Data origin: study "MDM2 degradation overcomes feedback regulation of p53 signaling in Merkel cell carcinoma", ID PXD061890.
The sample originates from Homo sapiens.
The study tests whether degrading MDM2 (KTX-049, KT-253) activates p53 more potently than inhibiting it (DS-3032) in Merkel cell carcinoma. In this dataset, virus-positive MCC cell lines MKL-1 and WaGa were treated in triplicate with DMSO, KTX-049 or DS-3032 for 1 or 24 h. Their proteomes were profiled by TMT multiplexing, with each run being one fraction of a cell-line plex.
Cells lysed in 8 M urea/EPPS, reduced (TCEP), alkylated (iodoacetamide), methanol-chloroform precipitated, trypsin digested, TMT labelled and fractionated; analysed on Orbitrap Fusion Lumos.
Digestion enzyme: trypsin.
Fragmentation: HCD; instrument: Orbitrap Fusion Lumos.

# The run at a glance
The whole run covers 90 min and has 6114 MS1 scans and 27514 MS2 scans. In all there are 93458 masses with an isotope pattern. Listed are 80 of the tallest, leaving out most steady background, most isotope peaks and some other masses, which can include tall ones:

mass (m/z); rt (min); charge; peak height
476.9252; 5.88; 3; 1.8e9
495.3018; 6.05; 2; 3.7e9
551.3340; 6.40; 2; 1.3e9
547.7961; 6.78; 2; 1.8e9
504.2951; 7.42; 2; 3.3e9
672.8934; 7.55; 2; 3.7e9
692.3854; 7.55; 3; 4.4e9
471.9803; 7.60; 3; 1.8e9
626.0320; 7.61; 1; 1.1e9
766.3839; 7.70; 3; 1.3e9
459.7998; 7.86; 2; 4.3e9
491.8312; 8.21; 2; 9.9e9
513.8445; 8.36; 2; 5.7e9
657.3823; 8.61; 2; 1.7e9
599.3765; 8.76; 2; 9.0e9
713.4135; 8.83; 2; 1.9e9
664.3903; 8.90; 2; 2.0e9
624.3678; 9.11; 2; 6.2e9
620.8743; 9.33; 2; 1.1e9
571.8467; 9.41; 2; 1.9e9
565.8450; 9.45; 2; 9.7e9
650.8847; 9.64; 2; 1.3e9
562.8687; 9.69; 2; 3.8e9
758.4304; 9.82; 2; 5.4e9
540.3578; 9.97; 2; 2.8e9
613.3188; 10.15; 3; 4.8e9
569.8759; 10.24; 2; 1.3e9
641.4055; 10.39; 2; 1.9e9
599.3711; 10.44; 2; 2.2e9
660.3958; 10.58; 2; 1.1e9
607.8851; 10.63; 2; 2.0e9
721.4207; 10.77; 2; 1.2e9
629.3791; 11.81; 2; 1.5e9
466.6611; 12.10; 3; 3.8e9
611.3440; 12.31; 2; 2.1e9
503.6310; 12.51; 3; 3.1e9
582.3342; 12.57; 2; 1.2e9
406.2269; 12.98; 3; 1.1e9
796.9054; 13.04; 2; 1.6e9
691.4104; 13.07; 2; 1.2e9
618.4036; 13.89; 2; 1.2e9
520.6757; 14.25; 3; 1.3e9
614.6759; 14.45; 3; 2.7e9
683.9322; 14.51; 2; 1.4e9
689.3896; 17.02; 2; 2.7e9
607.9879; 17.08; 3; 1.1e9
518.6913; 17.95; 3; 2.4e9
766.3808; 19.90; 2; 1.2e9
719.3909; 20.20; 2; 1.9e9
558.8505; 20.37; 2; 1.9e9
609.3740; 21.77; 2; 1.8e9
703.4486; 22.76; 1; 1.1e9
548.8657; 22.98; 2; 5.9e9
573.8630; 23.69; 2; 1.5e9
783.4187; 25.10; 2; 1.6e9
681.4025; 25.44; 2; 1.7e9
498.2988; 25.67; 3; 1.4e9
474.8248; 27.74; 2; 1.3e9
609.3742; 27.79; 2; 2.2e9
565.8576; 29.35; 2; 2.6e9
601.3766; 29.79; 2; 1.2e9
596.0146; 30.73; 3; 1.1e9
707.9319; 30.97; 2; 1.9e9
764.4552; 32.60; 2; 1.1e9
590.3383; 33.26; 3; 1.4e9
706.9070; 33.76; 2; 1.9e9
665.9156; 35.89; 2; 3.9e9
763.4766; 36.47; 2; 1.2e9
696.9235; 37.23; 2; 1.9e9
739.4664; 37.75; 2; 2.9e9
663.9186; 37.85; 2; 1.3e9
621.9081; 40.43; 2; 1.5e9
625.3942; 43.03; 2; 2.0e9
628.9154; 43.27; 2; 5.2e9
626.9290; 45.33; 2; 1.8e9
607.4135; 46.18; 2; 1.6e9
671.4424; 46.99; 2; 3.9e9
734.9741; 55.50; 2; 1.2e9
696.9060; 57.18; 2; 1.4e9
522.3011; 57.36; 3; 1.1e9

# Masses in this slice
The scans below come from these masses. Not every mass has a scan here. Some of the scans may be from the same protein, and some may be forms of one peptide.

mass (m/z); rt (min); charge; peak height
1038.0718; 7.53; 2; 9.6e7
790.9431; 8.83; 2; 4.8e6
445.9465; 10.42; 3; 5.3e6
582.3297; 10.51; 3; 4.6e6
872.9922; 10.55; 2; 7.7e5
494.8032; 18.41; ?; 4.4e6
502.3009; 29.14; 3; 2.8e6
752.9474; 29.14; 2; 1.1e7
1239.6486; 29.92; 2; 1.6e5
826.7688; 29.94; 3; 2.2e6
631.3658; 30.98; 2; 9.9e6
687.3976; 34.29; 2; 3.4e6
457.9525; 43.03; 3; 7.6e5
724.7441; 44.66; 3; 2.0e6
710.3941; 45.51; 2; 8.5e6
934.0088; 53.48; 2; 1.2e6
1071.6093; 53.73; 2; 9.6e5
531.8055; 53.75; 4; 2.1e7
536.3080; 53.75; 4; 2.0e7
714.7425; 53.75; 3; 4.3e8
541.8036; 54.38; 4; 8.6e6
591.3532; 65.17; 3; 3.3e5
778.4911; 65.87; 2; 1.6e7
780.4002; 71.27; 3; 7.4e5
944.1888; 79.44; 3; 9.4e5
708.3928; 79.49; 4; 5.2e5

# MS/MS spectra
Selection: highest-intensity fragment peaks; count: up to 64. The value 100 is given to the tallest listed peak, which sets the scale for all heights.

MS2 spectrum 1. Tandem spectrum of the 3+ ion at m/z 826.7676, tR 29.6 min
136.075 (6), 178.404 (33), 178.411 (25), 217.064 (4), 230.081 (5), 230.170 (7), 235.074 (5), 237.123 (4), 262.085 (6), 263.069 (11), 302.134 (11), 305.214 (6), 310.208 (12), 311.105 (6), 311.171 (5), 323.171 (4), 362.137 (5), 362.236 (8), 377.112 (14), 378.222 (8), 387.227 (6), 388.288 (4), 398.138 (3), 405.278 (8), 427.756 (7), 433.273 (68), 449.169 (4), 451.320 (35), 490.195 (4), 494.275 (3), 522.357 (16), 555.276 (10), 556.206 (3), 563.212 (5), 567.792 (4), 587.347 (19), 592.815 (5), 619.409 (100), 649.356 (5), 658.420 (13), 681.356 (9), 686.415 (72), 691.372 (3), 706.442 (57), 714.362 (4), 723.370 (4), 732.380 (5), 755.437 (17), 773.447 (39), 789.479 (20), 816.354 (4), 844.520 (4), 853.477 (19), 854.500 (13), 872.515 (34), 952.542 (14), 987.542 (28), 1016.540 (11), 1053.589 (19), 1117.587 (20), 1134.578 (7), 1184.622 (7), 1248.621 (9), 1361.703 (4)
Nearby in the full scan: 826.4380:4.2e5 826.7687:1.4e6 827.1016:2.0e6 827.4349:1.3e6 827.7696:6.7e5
Likeliest peptide: [+304.2071]-GAPGVSVDM[+15.9949]NITYM[+15.9949]SPAK[+304.2071]
Confidence in the match: firm
Interpreted peaks: 136.075 is Imm-Y, 217.064 is int M[+15.9949]S-H2O, 235.074 is int M[+15.9949]S, 262.085 is int M[+15.9949]N, 263.069 is int DM[+15.9949], 302.134 is int SVD, 305.214 is cleaved tag, 310.208 is y3^2+, 311.105 is int YM[+15.9949], 362.137 is int VDM[+15.9949], 362.236 is b1, 377.112 is int DM[+15.9949]N, 398.138 is int YM[+15.9949]S, 405.278 is a2, 433.273 is b2, 449.169 is int SVDM[+15.9949], 451.320 is y1, 490.195 is int DM[+15.9949]NI, 522.357 is y2, 555.276 is int PGVSVD, 587.347 is b4, 619.409 is y3, 658.420 is a5, 686.415 is b5, 706.442 is y4, 755.437 is b6-H2O, 773.447 is b6, 789.479 is y5-CH4SO, 844.520 is a7, 853.477 is y5, 854.500 is b7-H2O, 872.515 is b7, 952.542 is y6-CH4SO, 987.542 is b8, 1016.540 is y6, 1053.589 is y7-CH4SO, 1117.587 is y7, 1134.578 is b9, 1184.622 is b10-CH4SO, 1248.621 is b10, 1361.703 is b11

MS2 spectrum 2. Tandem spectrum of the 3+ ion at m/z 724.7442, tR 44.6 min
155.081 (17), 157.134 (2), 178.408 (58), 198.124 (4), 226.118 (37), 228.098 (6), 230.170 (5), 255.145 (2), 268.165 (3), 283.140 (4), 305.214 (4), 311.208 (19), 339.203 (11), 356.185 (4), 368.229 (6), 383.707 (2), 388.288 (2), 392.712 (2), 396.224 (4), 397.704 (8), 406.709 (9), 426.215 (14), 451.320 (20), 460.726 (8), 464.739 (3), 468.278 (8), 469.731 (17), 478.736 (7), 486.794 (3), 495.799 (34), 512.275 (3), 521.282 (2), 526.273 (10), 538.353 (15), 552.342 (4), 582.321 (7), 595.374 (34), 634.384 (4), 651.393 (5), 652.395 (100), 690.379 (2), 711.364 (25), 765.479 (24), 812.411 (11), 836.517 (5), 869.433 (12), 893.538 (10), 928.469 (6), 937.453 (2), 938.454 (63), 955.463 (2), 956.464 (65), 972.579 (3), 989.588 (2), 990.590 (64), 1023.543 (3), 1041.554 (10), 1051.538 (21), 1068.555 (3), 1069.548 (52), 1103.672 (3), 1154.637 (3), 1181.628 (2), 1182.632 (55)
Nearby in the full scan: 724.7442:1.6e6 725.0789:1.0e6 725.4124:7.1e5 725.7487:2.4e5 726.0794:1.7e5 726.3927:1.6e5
Likeliest peptide: [+304.2071]-YNETGSILPGAIGGSK[+304.2071]
Confidence in the match: firm
Interpreted peaks: 155.081 is int PG, 226.118 is int PGA, 268.165 is int LPG, 305.214 is cleaved tag, 339.203 is int LPGA, 396.224 is int PGAIG, 451.320 is y1, 468.278 is b1, 486.794 is y8-H2O^2+, 495.799 is y8^2+, 538.353 is y2, 552.342 is y9^2+, 582.321 is b2, 595.374 is y3, 634.384 is y4-H2O, 652.395 is y4, 711.364 is b3, 765.479 is y5, 812.411 is b4, 836.517 is y6, 869.433 is b5, 893.538 is y7, 928.469 is a6, 938.454 is b6-H2O, 956.464 is b6, 972.579 is y8-H2O, 990.590 is y8, 1041.554 is a7, 1051.538 is b7-H2O, 1069.548 is b7, 1103.672 is y9, 1154.637 is a8, 1182.632 is b8

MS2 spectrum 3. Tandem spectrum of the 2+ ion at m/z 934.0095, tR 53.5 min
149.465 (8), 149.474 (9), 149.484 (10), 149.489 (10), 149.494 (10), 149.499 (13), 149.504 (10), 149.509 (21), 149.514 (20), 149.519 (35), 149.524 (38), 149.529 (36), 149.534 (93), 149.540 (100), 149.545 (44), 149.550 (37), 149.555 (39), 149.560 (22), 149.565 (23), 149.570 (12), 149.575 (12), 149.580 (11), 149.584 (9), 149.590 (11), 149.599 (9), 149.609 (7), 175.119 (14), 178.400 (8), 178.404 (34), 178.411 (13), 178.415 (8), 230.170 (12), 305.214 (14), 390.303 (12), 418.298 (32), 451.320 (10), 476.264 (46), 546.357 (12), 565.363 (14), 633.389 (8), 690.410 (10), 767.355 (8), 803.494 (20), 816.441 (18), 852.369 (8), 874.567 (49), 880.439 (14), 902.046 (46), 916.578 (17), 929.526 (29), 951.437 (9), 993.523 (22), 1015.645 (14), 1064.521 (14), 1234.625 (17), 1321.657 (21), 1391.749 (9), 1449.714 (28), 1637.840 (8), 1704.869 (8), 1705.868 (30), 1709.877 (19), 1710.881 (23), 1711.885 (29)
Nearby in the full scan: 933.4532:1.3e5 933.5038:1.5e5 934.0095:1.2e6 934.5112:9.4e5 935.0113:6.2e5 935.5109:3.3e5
Likeliest peptide: [+304.2071]-LQSGILVC[+57.0215]TDVMAR
Confidence in the match: firm
Interpreted peaks: 175.119 is y1, 305.214 is cleaved tag, 390.303 is a1, 418.298 is b1, 476.264 is y4, 546.357 is b2, 633.389 is b3, 690.410 is b4, 803.494 is b5, 852.369 is y7, 916.578 is b6, 951.437 is y8, 1015.645 is b7, 1064.521 is y9, 1234.625 is y11, 1321.657 is y12, 1391.749 is b10, 1449.714 is y13
Likely co-fragmented peptide: [+304.2071]-GM[+15.9949]EELIPLVNK[+304.2071], 2+, precursor 934.05. Ions: 451.320 is y1, 565.363 is y2, 767.355 is b4, 874.567 is y5, 880.439 is b5, 993.523 is b6

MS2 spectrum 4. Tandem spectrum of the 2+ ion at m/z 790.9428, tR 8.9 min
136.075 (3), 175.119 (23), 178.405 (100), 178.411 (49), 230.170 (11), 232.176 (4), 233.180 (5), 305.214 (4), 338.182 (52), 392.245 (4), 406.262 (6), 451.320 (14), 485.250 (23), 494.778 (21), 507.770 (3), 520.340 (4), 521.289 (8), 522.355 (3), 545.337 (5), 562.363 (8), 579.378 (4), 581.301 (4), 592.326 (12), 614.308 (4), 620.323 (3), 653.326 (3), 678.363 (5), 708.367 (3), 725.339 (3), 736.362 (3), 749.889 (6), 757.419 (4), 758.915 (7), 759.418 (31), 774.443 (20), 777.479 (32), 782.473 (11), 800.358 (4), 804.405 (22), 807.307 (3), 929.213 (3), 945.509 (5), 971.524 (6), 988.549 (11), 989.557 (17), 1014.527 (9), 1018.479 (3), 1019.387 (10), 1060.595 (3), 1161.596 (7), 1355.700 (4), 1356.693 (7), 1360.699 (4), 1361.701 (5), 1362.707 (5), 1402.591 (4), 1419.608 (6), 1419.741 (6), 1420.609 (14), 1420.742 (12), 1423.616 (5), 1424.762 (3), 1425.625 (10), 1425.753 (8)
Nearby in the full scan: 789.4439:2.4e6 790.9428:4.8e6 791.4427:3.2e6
Likeliest peptide: [+304.2071]-SEAPDPTQK[+304.2071]
Confidence in the match: firm
Interpreted peaks: 305.214 is cleaved tag, 392.245 is b1, 451.320 is y1, 521.289 is b2, 579.378 is y2, 592.326 is b3, 777.479 is y4, 804.405 is b5, 989.557 is y6, 1060.595 is y7

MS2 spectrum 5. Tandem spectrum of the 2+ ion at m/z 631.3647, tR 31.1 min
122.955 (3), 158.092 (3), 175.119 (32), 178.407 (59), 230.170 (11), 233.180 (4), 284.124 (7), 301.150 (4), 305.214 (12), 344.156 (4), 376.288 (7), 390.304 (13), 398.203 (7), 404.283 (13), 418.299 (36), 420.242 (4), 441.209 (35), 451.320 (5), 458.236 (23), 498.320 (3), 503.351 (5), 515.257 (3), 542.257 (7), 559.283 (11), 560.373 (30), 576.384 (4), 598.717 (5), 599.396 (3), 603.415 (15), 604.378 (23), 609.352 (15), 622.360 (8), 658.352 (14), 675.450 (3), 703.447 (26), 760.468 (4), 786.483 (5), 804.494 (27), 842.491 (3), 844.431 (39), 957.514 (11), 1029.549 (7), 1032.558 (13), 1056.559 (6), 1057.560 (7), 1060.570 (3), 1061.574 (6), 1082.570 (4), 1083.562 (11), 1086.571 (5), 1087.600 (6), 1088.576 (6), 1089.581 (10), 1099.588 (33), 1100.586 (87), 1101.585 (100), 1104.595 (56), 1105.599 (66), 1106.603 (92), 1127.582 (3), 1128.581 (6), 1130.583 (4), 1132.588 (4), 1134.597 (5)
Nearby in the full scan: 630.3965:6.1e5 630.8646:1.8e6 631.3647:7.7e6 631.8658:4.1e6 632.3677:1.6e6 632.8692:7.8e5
Likeliest peptide: [+304.2071]-LWVTPGER
Confidence in the match: firm
Interpreted peaks: 158.092 is y1-NH3, 175.119 is y1, 284.124 is int PGE, 305.214 is cleaved tag, 344.156 is y3-NH3, 390.304 is a1, 418.299 is b1, 441.209 is y4-NH3, 458.236 is y4, 542.257 is y5-NH3, 559.283 is y5, 576.384 is a2, 604.378 is b2, 622.360 is prec-H2O^2+, 658.352 is y6, 675.450 is a3, 703.447 is b3, 786.483 is b4-H2O, 804.494 is b4, 844.431 is y7

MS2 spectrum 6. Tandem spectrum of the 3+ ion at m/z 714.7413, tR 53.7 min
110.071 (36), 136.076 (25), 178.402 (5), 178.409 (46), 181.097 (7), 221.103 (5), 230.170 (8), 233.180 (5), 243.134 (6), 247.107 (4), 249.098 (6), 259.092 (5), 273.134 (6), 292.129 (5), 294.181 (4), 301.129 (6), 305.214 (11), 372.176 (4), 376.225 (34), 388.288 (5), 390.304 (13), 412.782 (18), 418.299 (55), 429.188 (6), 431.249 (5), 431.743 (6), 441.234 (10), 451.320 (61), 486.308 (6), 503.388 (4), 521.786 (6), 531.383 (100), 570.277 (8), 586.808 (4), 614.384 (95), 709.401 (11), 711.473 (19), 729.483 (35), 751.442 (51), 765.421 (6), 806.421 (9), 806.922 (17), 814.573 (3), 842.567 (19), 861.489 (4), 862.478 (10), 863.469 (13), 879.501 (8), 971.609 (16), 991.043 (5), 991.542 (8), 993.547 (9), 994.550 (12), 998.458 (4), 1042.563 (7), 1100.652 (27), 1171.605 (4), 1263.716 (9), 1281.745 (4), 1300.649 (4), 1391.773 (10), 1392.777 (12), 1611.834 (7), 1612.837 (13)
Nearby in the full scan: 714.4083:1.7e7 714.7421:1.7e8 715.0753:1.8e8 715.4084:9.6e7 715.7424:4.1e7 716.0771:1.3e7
Likeliest peptide: [+304.2071]-IIPTLEEYQHYK[+304.2071]
Confidence in the match: firm
Interpreted peaks: 110.071 is Imm-H, 136.076 is Imm-Y, 243.134 is int LE, 259.092 is int EE, 273.134 is int HY-CO, 292.129 is int YQ, 301.129 is int HY, 305.214 is cleaved tag, 372.176 is int LEE, 376.225 is y3^2+, 390.304 is a1, 418.299 is b1, 429.188 is int YQH, 431.743 is y4-NH3^2+, 441.234 is int PTLE, 451.320 is y1, 503.388 is a2, 521.786 is y5^2+, 531.383 is b2, 570.277 is int PTLEE, 614.384 is y2, 711.473 is b4-H2O, 729.483 is b4, 751.442 is y3, 806.421 is y10^2+, 806.922 is y10^2+ M+1, 814.573 is a5, 842.567 is b5, 861.489 is y4-H2O, 862.478 is y4-NH3, 879.501 is y4, 971.609 is b6, 1042.563 is y5, 1100.652 is b7, 1171.605 is y6, 1263.716 is b8, 1300.649 is y7, 1391.773 is b9, 1392.777 is b9 M+1, 1611.834 is y10

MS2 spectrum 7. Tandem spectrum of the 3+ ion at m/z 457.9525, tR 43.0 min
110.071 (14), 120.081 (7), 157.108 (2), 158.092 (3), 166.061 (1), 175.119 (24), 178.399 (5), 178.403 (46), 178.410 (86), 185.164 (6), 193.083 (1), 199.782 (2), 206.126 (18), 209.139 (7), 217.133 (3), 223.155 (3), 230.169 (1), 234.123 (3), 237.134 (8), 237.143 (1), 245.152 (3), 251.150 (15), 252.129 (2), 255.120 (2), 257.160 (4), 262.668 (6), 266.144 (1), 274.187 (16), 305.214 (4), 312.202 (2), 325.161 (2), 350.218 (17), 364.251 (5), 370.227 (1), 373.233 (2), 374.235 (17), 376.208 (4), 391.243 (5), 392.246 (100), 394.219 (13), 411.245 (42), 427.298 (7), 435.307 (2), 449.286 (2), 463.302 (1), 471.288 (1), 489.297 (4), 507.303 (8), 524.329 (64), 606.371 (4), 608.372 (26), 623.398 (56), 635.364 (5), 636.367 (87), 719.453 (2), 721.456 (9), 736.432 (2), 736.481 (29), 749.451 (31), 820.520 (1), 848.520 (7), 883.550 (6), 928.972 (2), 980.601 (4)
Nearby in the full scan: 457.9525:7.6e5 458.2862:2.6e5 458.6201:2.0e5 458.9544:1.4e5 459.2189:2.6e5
Likeliest peptide: [+304.2071]-SPFLVLHVR
Confidence in the match: firm
Interpreted peaks: 110.071 is Imm-H, 120.081 is Imm-F, 157.108 is y1-H2O, 158.092 is y1-NH3, 175.119 is y1, 206.126 is y3^2+, 209.139 is int HV-CO, 223.155 is int LH-CO, 237.134 is int HV, 251.150 is int LH, 257.160 is y2-NH3, 262.668 is y4^2+, 274.187 is y2, 305.214 is cleaved tag, 312.202 is y5^2+, 350.218 is int VLH, 364.251 is a1, 392.246 is b1, 394.219 is y3-NH3, 411.245 is y3, 449.286 is int VLHV, 463.302 is int LVLH, 471.288 is b2-H2O, 489.297 is b2, 507.303 is y4-NH3, 524.329 is y4, 606.371 is y5-NH3, 608.372 is a3, 623.398 is y5, 636.367 is b3, 719.453 is y6-NH3, 721.456 is a4, 736.481 is y6, 749.451 is b4, 820.520 is a5, 848.520 is b5, 883.550 is y7, 980.601 is y8

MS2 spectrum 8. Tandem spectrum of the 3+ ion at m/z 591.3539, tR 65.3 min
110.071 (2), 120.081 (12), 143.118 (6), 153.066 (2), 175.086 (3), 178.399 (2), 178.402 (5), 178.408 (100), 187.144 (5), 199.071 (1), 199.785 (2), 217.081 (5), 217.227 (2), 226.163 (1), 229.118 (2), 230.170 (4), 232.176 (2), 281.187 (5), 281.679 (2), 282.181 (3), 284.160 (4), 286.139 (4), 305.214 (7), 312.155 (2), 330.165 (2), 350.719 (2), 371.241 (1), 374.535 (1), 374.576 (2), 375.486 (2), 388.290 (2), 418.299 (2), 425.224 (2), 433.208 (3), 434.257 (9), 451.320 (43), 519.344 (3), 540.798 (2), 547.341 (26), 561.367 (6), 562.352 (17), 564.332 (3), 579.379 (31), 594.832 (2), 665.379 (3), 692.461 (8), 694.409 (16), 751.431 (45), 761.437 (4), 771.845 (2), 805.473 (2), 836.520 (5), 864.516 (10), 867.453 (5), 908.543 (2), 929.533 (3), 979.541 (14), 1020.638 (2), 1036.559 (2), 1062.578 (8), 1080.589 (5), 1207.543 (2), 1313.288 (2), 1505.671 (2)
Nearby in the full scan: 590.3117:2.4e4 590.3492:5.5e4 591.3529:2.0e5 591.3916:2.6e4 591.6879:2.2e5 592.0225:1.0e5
Likeliest peptide: [+304.2071]-ELFGLDTLQK[+304.2071]
Confidence in the match: firm
Interpreted peaks: 120.081 is Imm-F, 199.071 is int DT-H2O, 217.081 is int DT, 226.163 is y1^2+, 229.118 is int LD, 281.679 is y2-NH3^2+, 286.139 is int GLD, 305.214 is cleaved tag, 312.155 is int LDT-H2O, 330.165 is int LDT, 433.208 is int FGLD, 434.257 is b1, 451.320 is y1, 519.344 is a2, 547.341 is b2, 561.367 is y2-H2O, 562.352 is y2-NH3, 579.379 is y2, 692.461 is y3, 694.409 is b3, 751.431 is b4, 836.520 is a5, 864.516 is b5, 908.543 is y5, 979.541 is b6, 1062.578 is b7-H2O, 1080.589 is b7

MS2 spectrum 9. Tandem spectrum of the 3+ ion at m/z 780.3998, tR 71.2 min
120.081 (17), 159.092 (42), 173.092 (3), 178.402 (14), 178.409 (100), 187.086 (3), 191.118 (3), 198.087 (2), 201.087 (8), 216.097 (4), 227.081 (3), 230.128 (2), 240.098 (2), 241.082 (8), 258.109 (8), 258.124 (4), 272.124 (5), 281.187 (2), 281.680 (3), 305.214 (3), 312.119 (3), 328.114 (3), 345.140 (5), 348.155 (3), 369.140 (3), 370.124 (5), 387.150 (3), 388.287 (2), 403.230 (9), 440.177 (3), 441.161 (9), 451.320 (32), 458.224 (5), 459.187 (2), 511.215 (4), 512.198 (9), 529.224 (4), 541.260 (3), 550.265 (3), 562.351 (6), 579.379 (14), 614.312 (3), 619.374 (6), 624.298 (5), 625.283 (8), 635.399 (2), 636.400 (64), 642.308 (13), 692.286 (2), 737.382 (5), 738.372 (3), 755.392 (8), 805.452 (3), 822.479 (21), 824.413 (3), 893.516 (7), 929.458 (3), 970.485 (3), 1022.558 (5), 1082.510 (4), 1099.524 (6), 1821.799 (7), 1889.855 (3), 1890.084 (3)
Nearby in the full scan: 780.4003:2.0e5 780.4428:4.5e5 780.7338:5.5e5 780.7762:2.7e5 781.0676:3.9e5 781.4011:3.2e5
Likeliest peptide: QEEAALLSQEFAEAWGQK[+304.2071]
Confidence in the match: firm
Interpreted peaks: 120.081 is Imm-F, 159.092 is Imm-W, 173.092 is int EA-CO, 198.087 is int SQ-H2O, 201.087 is int EA, 216.097 is int SQ, 230.128 is int AW-CO, 240.098 is b2-H2O, 241.082 is b2-NH3, 258.109 is b2, 258.124 is int AW, 272.124 is int EAA, 281.680 is y2-NH3^2+, 305.214 is cleaved tag, 345.140 is int SQE, 348.155 is int EFA, 369.140 is b3-H2O, 370.124 is b3-NH3, 387.150 is b3, 403.230 is y4-NH3^2+, 440.177 is b4-H2O, 441.161 is b4-NH3, 451.320 is y1, 458.224 is int LSQE, 511.215 is b5-H2O, 512.198 is b5-NH3, 529.224 is b5, 562.351 is y2-NH3, 579.379 is y2, 614.312 is a6, 619.374 is y3-NH3, 624.298 is b6-H2O, 625.283 is b6-NH3, 636.400 is y3, 642.308 is b6, 737.382 is b7-H2O, 738.372 is b7-NH3, 755.392 is b7, 805.452 is y4-NH3, 822.479 is y4, 824.413 is b8-H2O, 893.516 is y5, 970.485 is b9, 1022.558 is y6, 1099.524 is b10

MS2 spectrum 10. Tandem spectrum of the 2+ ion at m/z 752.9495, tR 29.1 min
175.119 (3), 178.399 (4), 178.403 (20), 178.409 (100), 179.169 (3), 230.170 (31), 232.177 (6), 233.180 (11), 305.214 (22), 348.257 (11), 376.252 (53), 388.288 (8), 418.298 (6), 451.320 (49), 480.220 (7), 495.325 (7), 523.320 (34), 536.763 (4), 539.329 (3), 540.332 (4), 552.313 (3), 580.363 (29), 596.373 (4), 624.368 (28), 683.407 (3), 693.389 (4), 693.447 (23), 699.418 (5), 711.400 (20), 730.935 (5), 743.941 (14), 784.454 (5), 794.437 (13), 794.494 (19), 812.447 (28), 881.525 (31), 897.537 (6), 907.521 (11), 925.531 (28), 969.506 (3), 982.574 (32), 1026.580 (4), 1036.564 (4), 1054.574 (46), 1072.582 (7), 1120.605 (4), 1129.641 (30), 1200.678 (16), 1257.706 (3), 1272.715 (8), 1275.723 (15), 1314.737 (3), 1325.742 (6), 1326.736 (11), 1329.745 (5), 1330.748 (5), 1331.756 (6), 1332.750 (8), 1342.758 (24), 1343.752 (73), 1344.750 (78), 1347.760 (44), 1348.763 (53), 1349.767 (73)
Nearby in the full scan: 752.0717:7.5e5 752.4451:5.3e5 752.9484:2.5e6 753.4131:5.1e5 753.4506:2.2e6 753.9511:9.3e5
Likeliest peptide: [+304.2071]-AFTSTLEK[+304.2071]
Confidence in the match: firm
Interpreted peaks: 305.214 is cleaved tag, 348.257 is a1, 376.252 is b1, 451.320 is y1, 495.325 is a2, 523.320 is b2, 580.363 is y2, 596.373 is a3, 624.368 is b3, 683.407 is a4, 693.389 is b4-H2O, 693.447 is y3, 711.400 is b4, 743.941 is prec-H2O^2+, 784.454 is a5, 794.437 is b5-H2O, 794.494 is y4, 812.447 is b5, 881.525 is y5, 897.537 is a6, 907.521 is b6-H2O, 925.531 is b6, 982.574 is y6, 1026.580 is a7, 1036.564 is b7-H2O, 1054.574 is b7, 1129.641 is y7

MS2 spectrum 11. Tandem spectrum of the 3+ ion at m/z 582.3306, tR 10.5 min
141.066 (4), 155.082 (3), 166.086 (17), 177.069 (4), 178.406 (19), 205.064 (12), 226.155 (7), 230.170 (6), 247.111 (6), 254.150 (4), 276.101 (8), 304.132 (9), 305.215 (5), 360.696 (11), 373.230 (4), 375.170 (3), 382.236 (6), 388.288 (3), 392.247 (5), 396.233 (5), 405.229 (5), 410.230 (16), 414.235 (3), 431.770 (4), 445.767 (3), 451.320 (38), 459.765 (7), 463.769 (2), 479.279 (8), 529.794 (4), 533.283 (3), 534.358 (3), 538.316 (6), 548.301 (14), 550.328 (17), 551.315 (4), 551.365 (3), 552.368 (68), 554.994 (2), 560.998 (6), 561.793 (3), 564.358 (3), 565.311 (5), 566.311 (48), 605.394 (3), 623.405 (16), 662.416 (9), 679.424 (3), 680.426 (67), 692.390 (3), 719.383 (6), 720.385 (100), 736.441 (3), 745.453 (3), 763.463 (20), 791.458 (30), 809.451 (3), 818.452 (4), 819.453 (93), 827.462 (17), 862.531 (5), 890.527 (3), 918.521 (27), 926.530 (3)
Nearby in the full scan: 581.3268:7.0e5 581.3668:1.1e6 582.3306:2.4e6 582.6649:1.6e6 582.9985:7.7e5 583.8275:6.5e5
Likeliest peptide: [+304.2071]-SSSPGVVM[+15.9949]GATK[+304.2071]
Confidence in the match: firm
Interpreted peaks: 155.082 is int PG, 177.069 is int M[+15.9949]G-CO, 205.064 is int M[+15.9949]G, 247.111 is int VM[+15.9949], 254.150 is int PGV, 276.101 is int M[+15.9949]GA, 304.132 is int VM[+15.9949]G, 305.215 is cleaved tag, 375.170 is int VM[+15.9949]GA, 382.236 is y5-CH4SO^2+, 392.247 is b1, 405.229 is y5-H2O^2+, 414.235 is y5^2+, 431.770 is y6-CH4SO^2+, 451.320 is y1, 463.769 is y6^2+, 479.279 is b2, 534.358 is y2-H2O, 538.316 is a3, 548.301 is b3-H2O, 552.368 is y2, 560.998 is prec-CH4SO^3+, 566.311 is b3, 605.394 is y3-H2O, 623.405 is y3, 662.416 is y4-H2O, 680.426 is y4, 692.390 is a5, 720.385 is b5, 763.463 is y5-CH4SO, 791.458 is a6, 809.451 is y5-H2O, 819.453 is b6, 827.462 is y5, 862.531 is y6-CH4SO, 890.527 is a7, 918.521 is b7, 926.530 is y6

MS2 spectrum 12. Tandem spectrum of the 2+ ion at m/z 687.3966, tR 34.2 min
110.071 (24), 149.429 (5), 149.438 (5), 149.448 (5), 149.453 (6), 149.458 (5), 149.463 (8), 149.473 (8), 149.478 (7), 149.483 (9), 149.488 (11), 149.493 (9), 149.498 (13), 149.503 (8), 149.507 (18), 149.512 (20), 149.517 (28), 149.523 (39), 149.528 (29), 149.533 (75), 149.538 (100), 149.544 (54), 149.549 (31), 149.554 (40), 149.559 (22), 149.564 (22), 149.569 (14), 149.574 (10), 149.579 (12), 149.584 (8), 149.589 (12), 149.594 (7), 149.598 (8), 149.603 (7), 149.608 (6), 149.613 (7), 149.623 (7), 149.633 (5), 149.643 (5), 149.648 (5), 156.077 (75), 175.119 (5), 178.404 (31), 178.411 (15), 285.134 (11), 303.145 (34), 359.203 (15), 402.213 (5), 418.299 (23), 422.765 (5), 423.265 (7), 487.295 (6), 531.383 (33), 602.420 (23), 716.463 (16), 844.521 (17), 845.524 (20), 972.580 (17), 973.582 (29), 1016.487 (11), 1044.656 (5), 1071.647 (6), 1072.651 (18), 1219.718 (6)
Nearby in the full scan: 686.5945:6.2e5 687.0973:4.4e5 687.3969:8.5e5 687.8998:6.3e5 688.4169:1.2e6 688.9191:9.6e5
Likeliest peptide: [+304.2071]-LLANQQVFH
Confidence in the match: firm
Interpreted peaks: 110.071 is Imm-H, 156.077 is y1, 285.134 is y2-H2O, 303.145 is y2, 402.213 is y3, 418.299 is b1, 531.383 is b2, 602.420 is b3, 716.463 is b4, 844.521 is b5, 972.580 is b6, 1071.647 is b7

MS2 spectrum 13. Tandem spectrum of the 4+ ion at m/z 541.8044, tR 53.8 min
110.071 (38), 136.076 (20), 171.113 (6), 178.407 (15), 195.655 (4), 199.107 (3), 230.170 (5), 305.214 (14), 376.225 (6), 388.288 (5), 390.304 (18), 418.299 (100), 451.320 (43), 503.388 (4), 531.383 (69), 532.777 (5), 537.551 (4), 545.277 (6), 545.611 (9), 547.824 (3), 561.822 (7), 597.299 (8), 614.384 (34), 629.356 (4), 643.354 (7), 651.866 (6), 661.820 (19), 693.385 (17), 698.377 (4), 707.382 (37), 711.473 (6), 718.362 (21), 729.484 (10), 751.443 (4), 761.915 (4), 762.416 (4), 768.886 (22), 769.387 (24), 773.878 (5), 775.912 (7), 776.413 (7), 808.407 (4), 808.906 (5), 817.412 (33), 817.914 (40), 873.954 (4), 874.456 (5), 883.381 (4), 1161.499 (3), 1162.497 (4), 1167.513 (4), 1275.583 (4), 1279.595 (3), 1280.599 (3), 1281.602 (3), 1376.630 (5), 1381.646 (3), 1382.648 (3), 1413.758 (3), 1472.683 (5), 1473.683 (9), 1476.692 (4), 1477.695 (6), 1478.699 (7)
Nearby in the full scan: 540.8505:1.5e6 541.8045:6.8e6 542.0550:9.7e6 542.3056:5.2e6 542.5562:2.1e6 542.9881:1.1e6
Against scan 6, the neutral mass is about 21.99 Da heavier. Recurring here: scan 6's b1, b2, b4, y1, y2, y3 and y3^2+. Moved by the same mass, divided by the ion's charge: that scan's b9 to 1413.758, y10^2+ to 817.412.
Likeliest peptide: [+304.2071]-IIPTLEEYQHYK[+304.2071], carrying a sodium ion in place of a proton (+21.982 Da) at an undetermined site
Confidence in the match: good
Interpreted peaks: 110.071 is Imm-H, 136.076 is Imm-Y, 171.113 is int PT-CO, 199.107 is int PT, 305.214 is cleaved tag, 376.225 is y3^2+, 390.304 is a1, 418.299 is b1, 451.320 is y1, 503.388 is a2, 531.383 is b2, 537.551 is prec-NH3^4+, 545.277 is y10^3+, 545.611 is y10^3+ M+1, 597.299 is y6^2+, 614.384 is y2, 661.820 is y7^2+, 711.473 is b4-H2O, 718.362 is y8^2+, 729.484 is b4, 751.443 is y3, 768.886 is y9^2+, 769.387 is y9^2+ M+1, 775.912 is b10^2+, 776.413 is b10^2+ M+1, 808.407 is y10-H2O^2+, 808.906 is y10-NH3^2+, 817.412 is y10^2+, 817.914 is y10^2+ M+1, 873.954 is y11^2+, 874.456 is y11^2+ M+1, 1413.758 is b9

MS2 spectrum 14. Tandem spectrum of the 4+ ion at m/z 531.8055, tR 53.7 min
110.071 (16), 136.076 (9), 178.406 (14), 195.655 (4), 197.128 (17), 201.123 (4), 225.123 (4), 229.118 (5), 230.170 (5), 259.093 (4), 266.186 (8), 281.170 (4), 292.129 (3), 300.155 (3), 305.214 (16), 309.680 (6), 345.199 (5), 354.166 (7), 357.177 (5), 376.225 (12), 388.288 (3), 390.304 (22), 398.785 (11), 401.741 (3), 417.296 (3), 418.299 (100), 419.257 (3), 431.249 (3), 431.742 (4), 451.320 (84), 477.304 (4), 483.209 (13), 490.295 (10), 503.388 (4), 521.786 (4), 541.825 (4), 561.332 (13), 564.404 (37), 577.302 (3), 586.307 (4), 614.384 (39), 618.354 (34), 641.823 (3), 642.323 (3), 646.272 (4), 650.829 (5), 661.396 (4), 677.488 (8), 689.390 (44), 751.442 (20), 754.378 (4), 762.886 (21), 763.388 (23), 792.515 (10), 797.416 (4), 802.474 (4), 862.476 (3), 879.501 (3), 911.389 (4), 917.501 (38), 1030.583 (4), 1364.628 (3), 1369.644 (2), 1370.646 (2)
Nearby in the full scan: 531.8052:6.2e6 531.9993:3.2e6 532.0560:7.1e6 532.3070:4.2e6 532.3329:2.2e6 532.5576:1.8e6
Relative to scan 6, this peptide measures about 18.01 Da lighter. Shared peaks include that scan's b1, y1, y2, y3, y3^2+, y4 and y5^2+. Shifted by that mass, divided by the ion's charge: that scan's y10^2+ to 797.416.
Likeliest peptide: [+304.2071]-IIPT[-18.0106]LEEYQHYK[+304.2071]
Confidence in the match: fair
Other candidates: [+304.2071]-IIPTLE[-18.0106]EYQHYK[+304.2071], speculative
Interpreted peaks (best match): 110.071 is Imm-H, 136.076 is Imm-Y, 197.128 is int T[-18.0106]L, 259.093 is int EE, 292.129 is int YQ, 305.214 is cleaved tag, 376.225 is y3^2+, 390.304 is a1, 418.299 is b1, 431.742 is y4-NH3^2+, 451.320 is y1, 503.388 is a2, 521.786 is y5^2+, 577.302 is y6-H2O^2+, 586.307 is y6^2+, 614.384 is y2, 641.823 is y7-H2O^2+, 642.323 is y7-H2O^2+ M+1, 650.829 is y7^2+, 751.442 is y3, 797.416 is y10^2+, 862.476 is y4-NH3, 879.501 is y4

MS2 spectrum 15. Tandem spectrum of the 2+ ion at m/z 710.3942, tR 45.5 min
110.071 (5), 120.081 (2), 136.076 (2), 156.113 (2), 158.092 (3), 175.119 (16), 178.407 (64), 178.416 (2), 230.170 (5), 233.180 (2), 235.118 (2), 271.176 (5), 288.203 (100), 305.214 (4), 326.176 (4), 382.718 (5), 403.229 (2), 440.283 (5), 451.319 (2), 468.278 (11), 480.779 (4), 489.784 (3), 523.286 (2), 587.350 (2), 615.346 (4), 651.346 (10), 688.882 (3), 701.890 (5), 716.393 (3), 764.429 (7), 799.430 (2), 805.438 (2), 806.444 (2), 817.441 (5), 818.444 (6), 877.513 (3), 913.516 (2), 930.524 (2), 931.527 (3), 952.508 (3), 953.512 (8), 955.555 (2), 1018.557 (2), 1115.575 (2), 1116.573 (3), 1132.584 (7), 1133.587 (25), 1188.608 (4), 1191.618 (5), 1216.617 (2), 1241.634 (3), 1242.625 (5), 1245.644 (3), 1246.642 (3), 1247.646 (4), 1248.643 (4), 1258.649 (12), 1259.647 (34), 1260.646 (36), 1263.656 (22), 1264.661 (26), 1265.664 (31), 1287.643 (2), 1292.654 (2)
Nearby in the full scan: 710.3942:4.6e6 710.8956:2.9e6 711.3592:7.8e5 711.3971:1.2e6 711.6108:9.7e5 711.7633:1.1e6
Likeliest peptide: [+304.2071]-YFTTLSDLR
Confidence in the match: firm
Interpreted peaks: 120.081 is Imm-F, 136.076 is Imm-Y, 158.092 is y1-NH3, 175.119 is y1, 271.176 is y2-NH3, 288.203 is y2, 305.214 is cleaved tag, 403.229 is y3, 440.283 is a1, 468.278 is b1, 587.350 is a2, 615.346 is b2, 716.393 is b3, 799.430 is b4-H2O, 805.438 is y7, 817.441 is b4, 930.524 is b5, 952.508 is y8, 1132.584 is b7

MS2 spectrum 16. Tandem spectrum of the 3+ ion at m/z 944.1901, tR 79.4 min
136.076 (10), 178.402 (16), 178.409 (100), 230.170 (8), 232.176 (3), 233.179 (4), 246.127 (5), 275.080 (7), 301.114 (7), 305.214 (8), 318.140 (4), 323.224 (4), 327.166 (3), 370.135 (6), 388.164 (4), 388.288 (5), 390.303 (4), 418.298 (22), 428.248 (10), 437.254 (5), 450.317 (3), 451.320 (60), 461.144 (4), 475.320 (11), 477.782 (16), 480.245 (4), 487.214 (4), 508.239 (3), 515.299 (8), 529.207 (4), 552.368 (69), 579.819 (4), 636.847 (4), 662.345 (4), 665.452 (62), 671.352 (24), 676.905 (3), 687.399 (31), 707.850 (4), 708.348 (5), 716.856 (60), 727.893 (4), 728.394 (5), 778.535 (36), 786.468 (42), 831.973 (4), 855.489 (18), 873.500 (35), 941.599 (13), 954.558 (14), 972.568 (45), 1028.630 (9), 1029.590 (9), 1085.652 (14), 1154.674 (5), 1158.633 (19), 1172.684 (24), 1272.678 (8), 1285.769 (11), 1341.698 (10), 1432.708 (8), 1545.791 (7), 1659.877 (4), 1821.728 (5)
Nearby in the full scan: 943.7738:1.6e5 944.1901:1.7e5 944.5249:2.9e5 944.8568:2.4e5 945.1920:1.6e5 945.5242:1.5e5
Likeliest peptide: [+304.2071]-LGPDVSVGENC[+57.0215]IISGSYILTK[+304.2071]
Confidence in the match: firm
Interpreted peaks: 136.076 is Imm-Y, 275.080 is int NC[+57.0215], 301.114 is int GEN, 305.214 is cleaved tag, 388.164 is int NC[+57.0215]I, 390.303 is a1, 418.298 is b1, 451.320 is y1, 461.144 is int GENC[+57.0215], 475.320 is b2, 552.368 is y2, 665.452 is y3, 687.399 is b4, 778.535 is y4, 786.468 is b5, 855.489 is b6-H2O, 873.500 is b6, 941.599 is y5, 954.558 is b7-H2O, 972.568 is b7, 1028.630 is y6, 1029.590 is b8, 1085.652 is y7, 1154.674 is y8-H2O, 1158.633 is b9, 1172.684 is y8, 1272.678 is b10, 1285.769 is y9, 1432.708 is b11, 1545.791 is b12

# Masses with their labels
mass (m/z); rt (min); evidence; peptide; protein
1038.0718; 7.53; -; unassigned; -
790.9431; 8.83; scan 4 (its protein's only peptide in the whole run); [+304.2071]-SEAPDPTQK[+304.2071]; MAP4K4 (or a close relative) (rests on one peptide)
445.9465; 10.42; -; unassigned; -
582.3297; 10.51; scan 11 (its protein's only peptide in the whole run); [+304.2071]-SSSPGVVM[+15.9949]GATK[+304.2071]; AP4B1 (rests on one peptide)
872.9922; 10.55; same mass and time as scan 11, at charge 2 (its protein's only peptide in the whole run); [+304.2071]-SSSPGVVM[+15.9949]GATK[+304.2071]; AP4B1 (rests on one peptide)
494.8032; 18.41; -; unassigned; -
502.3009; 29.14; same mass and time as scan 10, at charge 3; [+304.2071]-AFTSTLEK[+304.2071]; KIAA2013
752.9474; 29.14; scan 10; [+304.2071]-AFTSTLEK[+304.2071]; KIAA2013
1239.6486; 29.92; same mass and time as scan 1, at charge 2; [+304.2071]-GAPGVSVDM[+15.9949]NITYM[+15.9949]SPAK[+304.2071]; ACOT13
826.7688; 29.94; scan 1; [+304.2071]-GAPGVSVDM[+15.9949]NITYM[+15.9949]SPAK[+304.2071]; ACOT13
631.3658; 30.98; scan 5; [+304.2071]-LWVTPGER; KIAA2013
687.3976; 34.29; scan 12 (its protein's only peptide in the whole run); [+304.2071]-LLANQQVFH; LIMA1 (rests on one peptide)
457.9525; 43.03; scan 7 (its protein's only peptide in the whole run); [+304.2071]-SPFLVLHVR; HERC3 (rests on one peptide)
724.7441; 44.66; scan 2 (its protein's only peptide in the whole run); [+304.2071]-YNETGSILPGAIGGSK[+304.2071]; PAX1 (or a close relative) (rests on one peptide)
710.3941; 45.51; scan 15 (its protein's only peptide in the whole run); [+304.2071]-YFTTLSDLR; MTF1 (rests on one peptide)
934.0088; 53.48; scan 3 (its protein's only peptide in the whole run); [+304.2071]-LQSGILVC[+57.0215]TDVMAR; DDX55 (rests on one peptide)
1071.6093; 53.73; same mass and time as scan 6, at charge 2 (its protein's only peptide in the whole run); [+304.2071]-IIPTLEEYQHYK[+304.2071]; HNRNPK (rests on one peptide)
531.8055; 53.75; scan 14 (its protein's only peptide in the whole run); [+304.2071]-IIPT[-18.0106]LEEYQHYK[+304.2071] (site uncertain); HNRNPK (rests on one peptide)
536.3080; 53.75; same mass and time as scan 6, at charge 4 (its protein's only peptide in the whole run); [+304.2071]-IIPTLEEYQHYK[+304.2071]; HNRNPK (rests on one peptide)
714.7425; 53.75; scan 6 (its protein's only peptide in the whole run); [+304.2071]-IIPTLEEYQHYK[+304.2071]; HNRNPK (rests on one peptide)
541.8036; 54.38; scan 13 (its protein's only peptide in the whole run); [+304.2071]-IIPTLEEYQHYK[+304.2071] and a sodium ion in place of a proton (+21.982 Da), position not fixed by the fragments; HNRNPK (rests on one peptide)
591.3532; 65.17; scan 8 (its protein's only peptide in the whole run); [+304.2071]-ELFGLDTLQK[+304.2071]; UNC80 (rests on one peptide)
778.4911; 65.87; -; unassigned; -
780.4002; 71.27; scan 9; QEEAALLSQEFAEAWGQK[+304.2071]; ACE
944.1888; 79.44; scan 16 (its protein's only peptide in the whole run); [+304.2071]-LGPDVSVGENC[+57.0215]IISGSYILTK[+304.2071]; FPGT (rests on one peptide)
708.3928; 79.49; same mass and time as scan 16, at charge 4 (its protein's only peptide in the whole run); [+304.2071]-LGPDVSVGENC[+57.0215]IISGSYILTK[+304.2071]; FPGT (rests on one peptide)

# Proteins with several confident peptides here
- Scans 5 and 10: 2 peptides of Uncharacterized protein KIAA2013 (KIAA2013, Q8IYS2). These scans cover residues 107-114 and 231-238 of its 634 residues.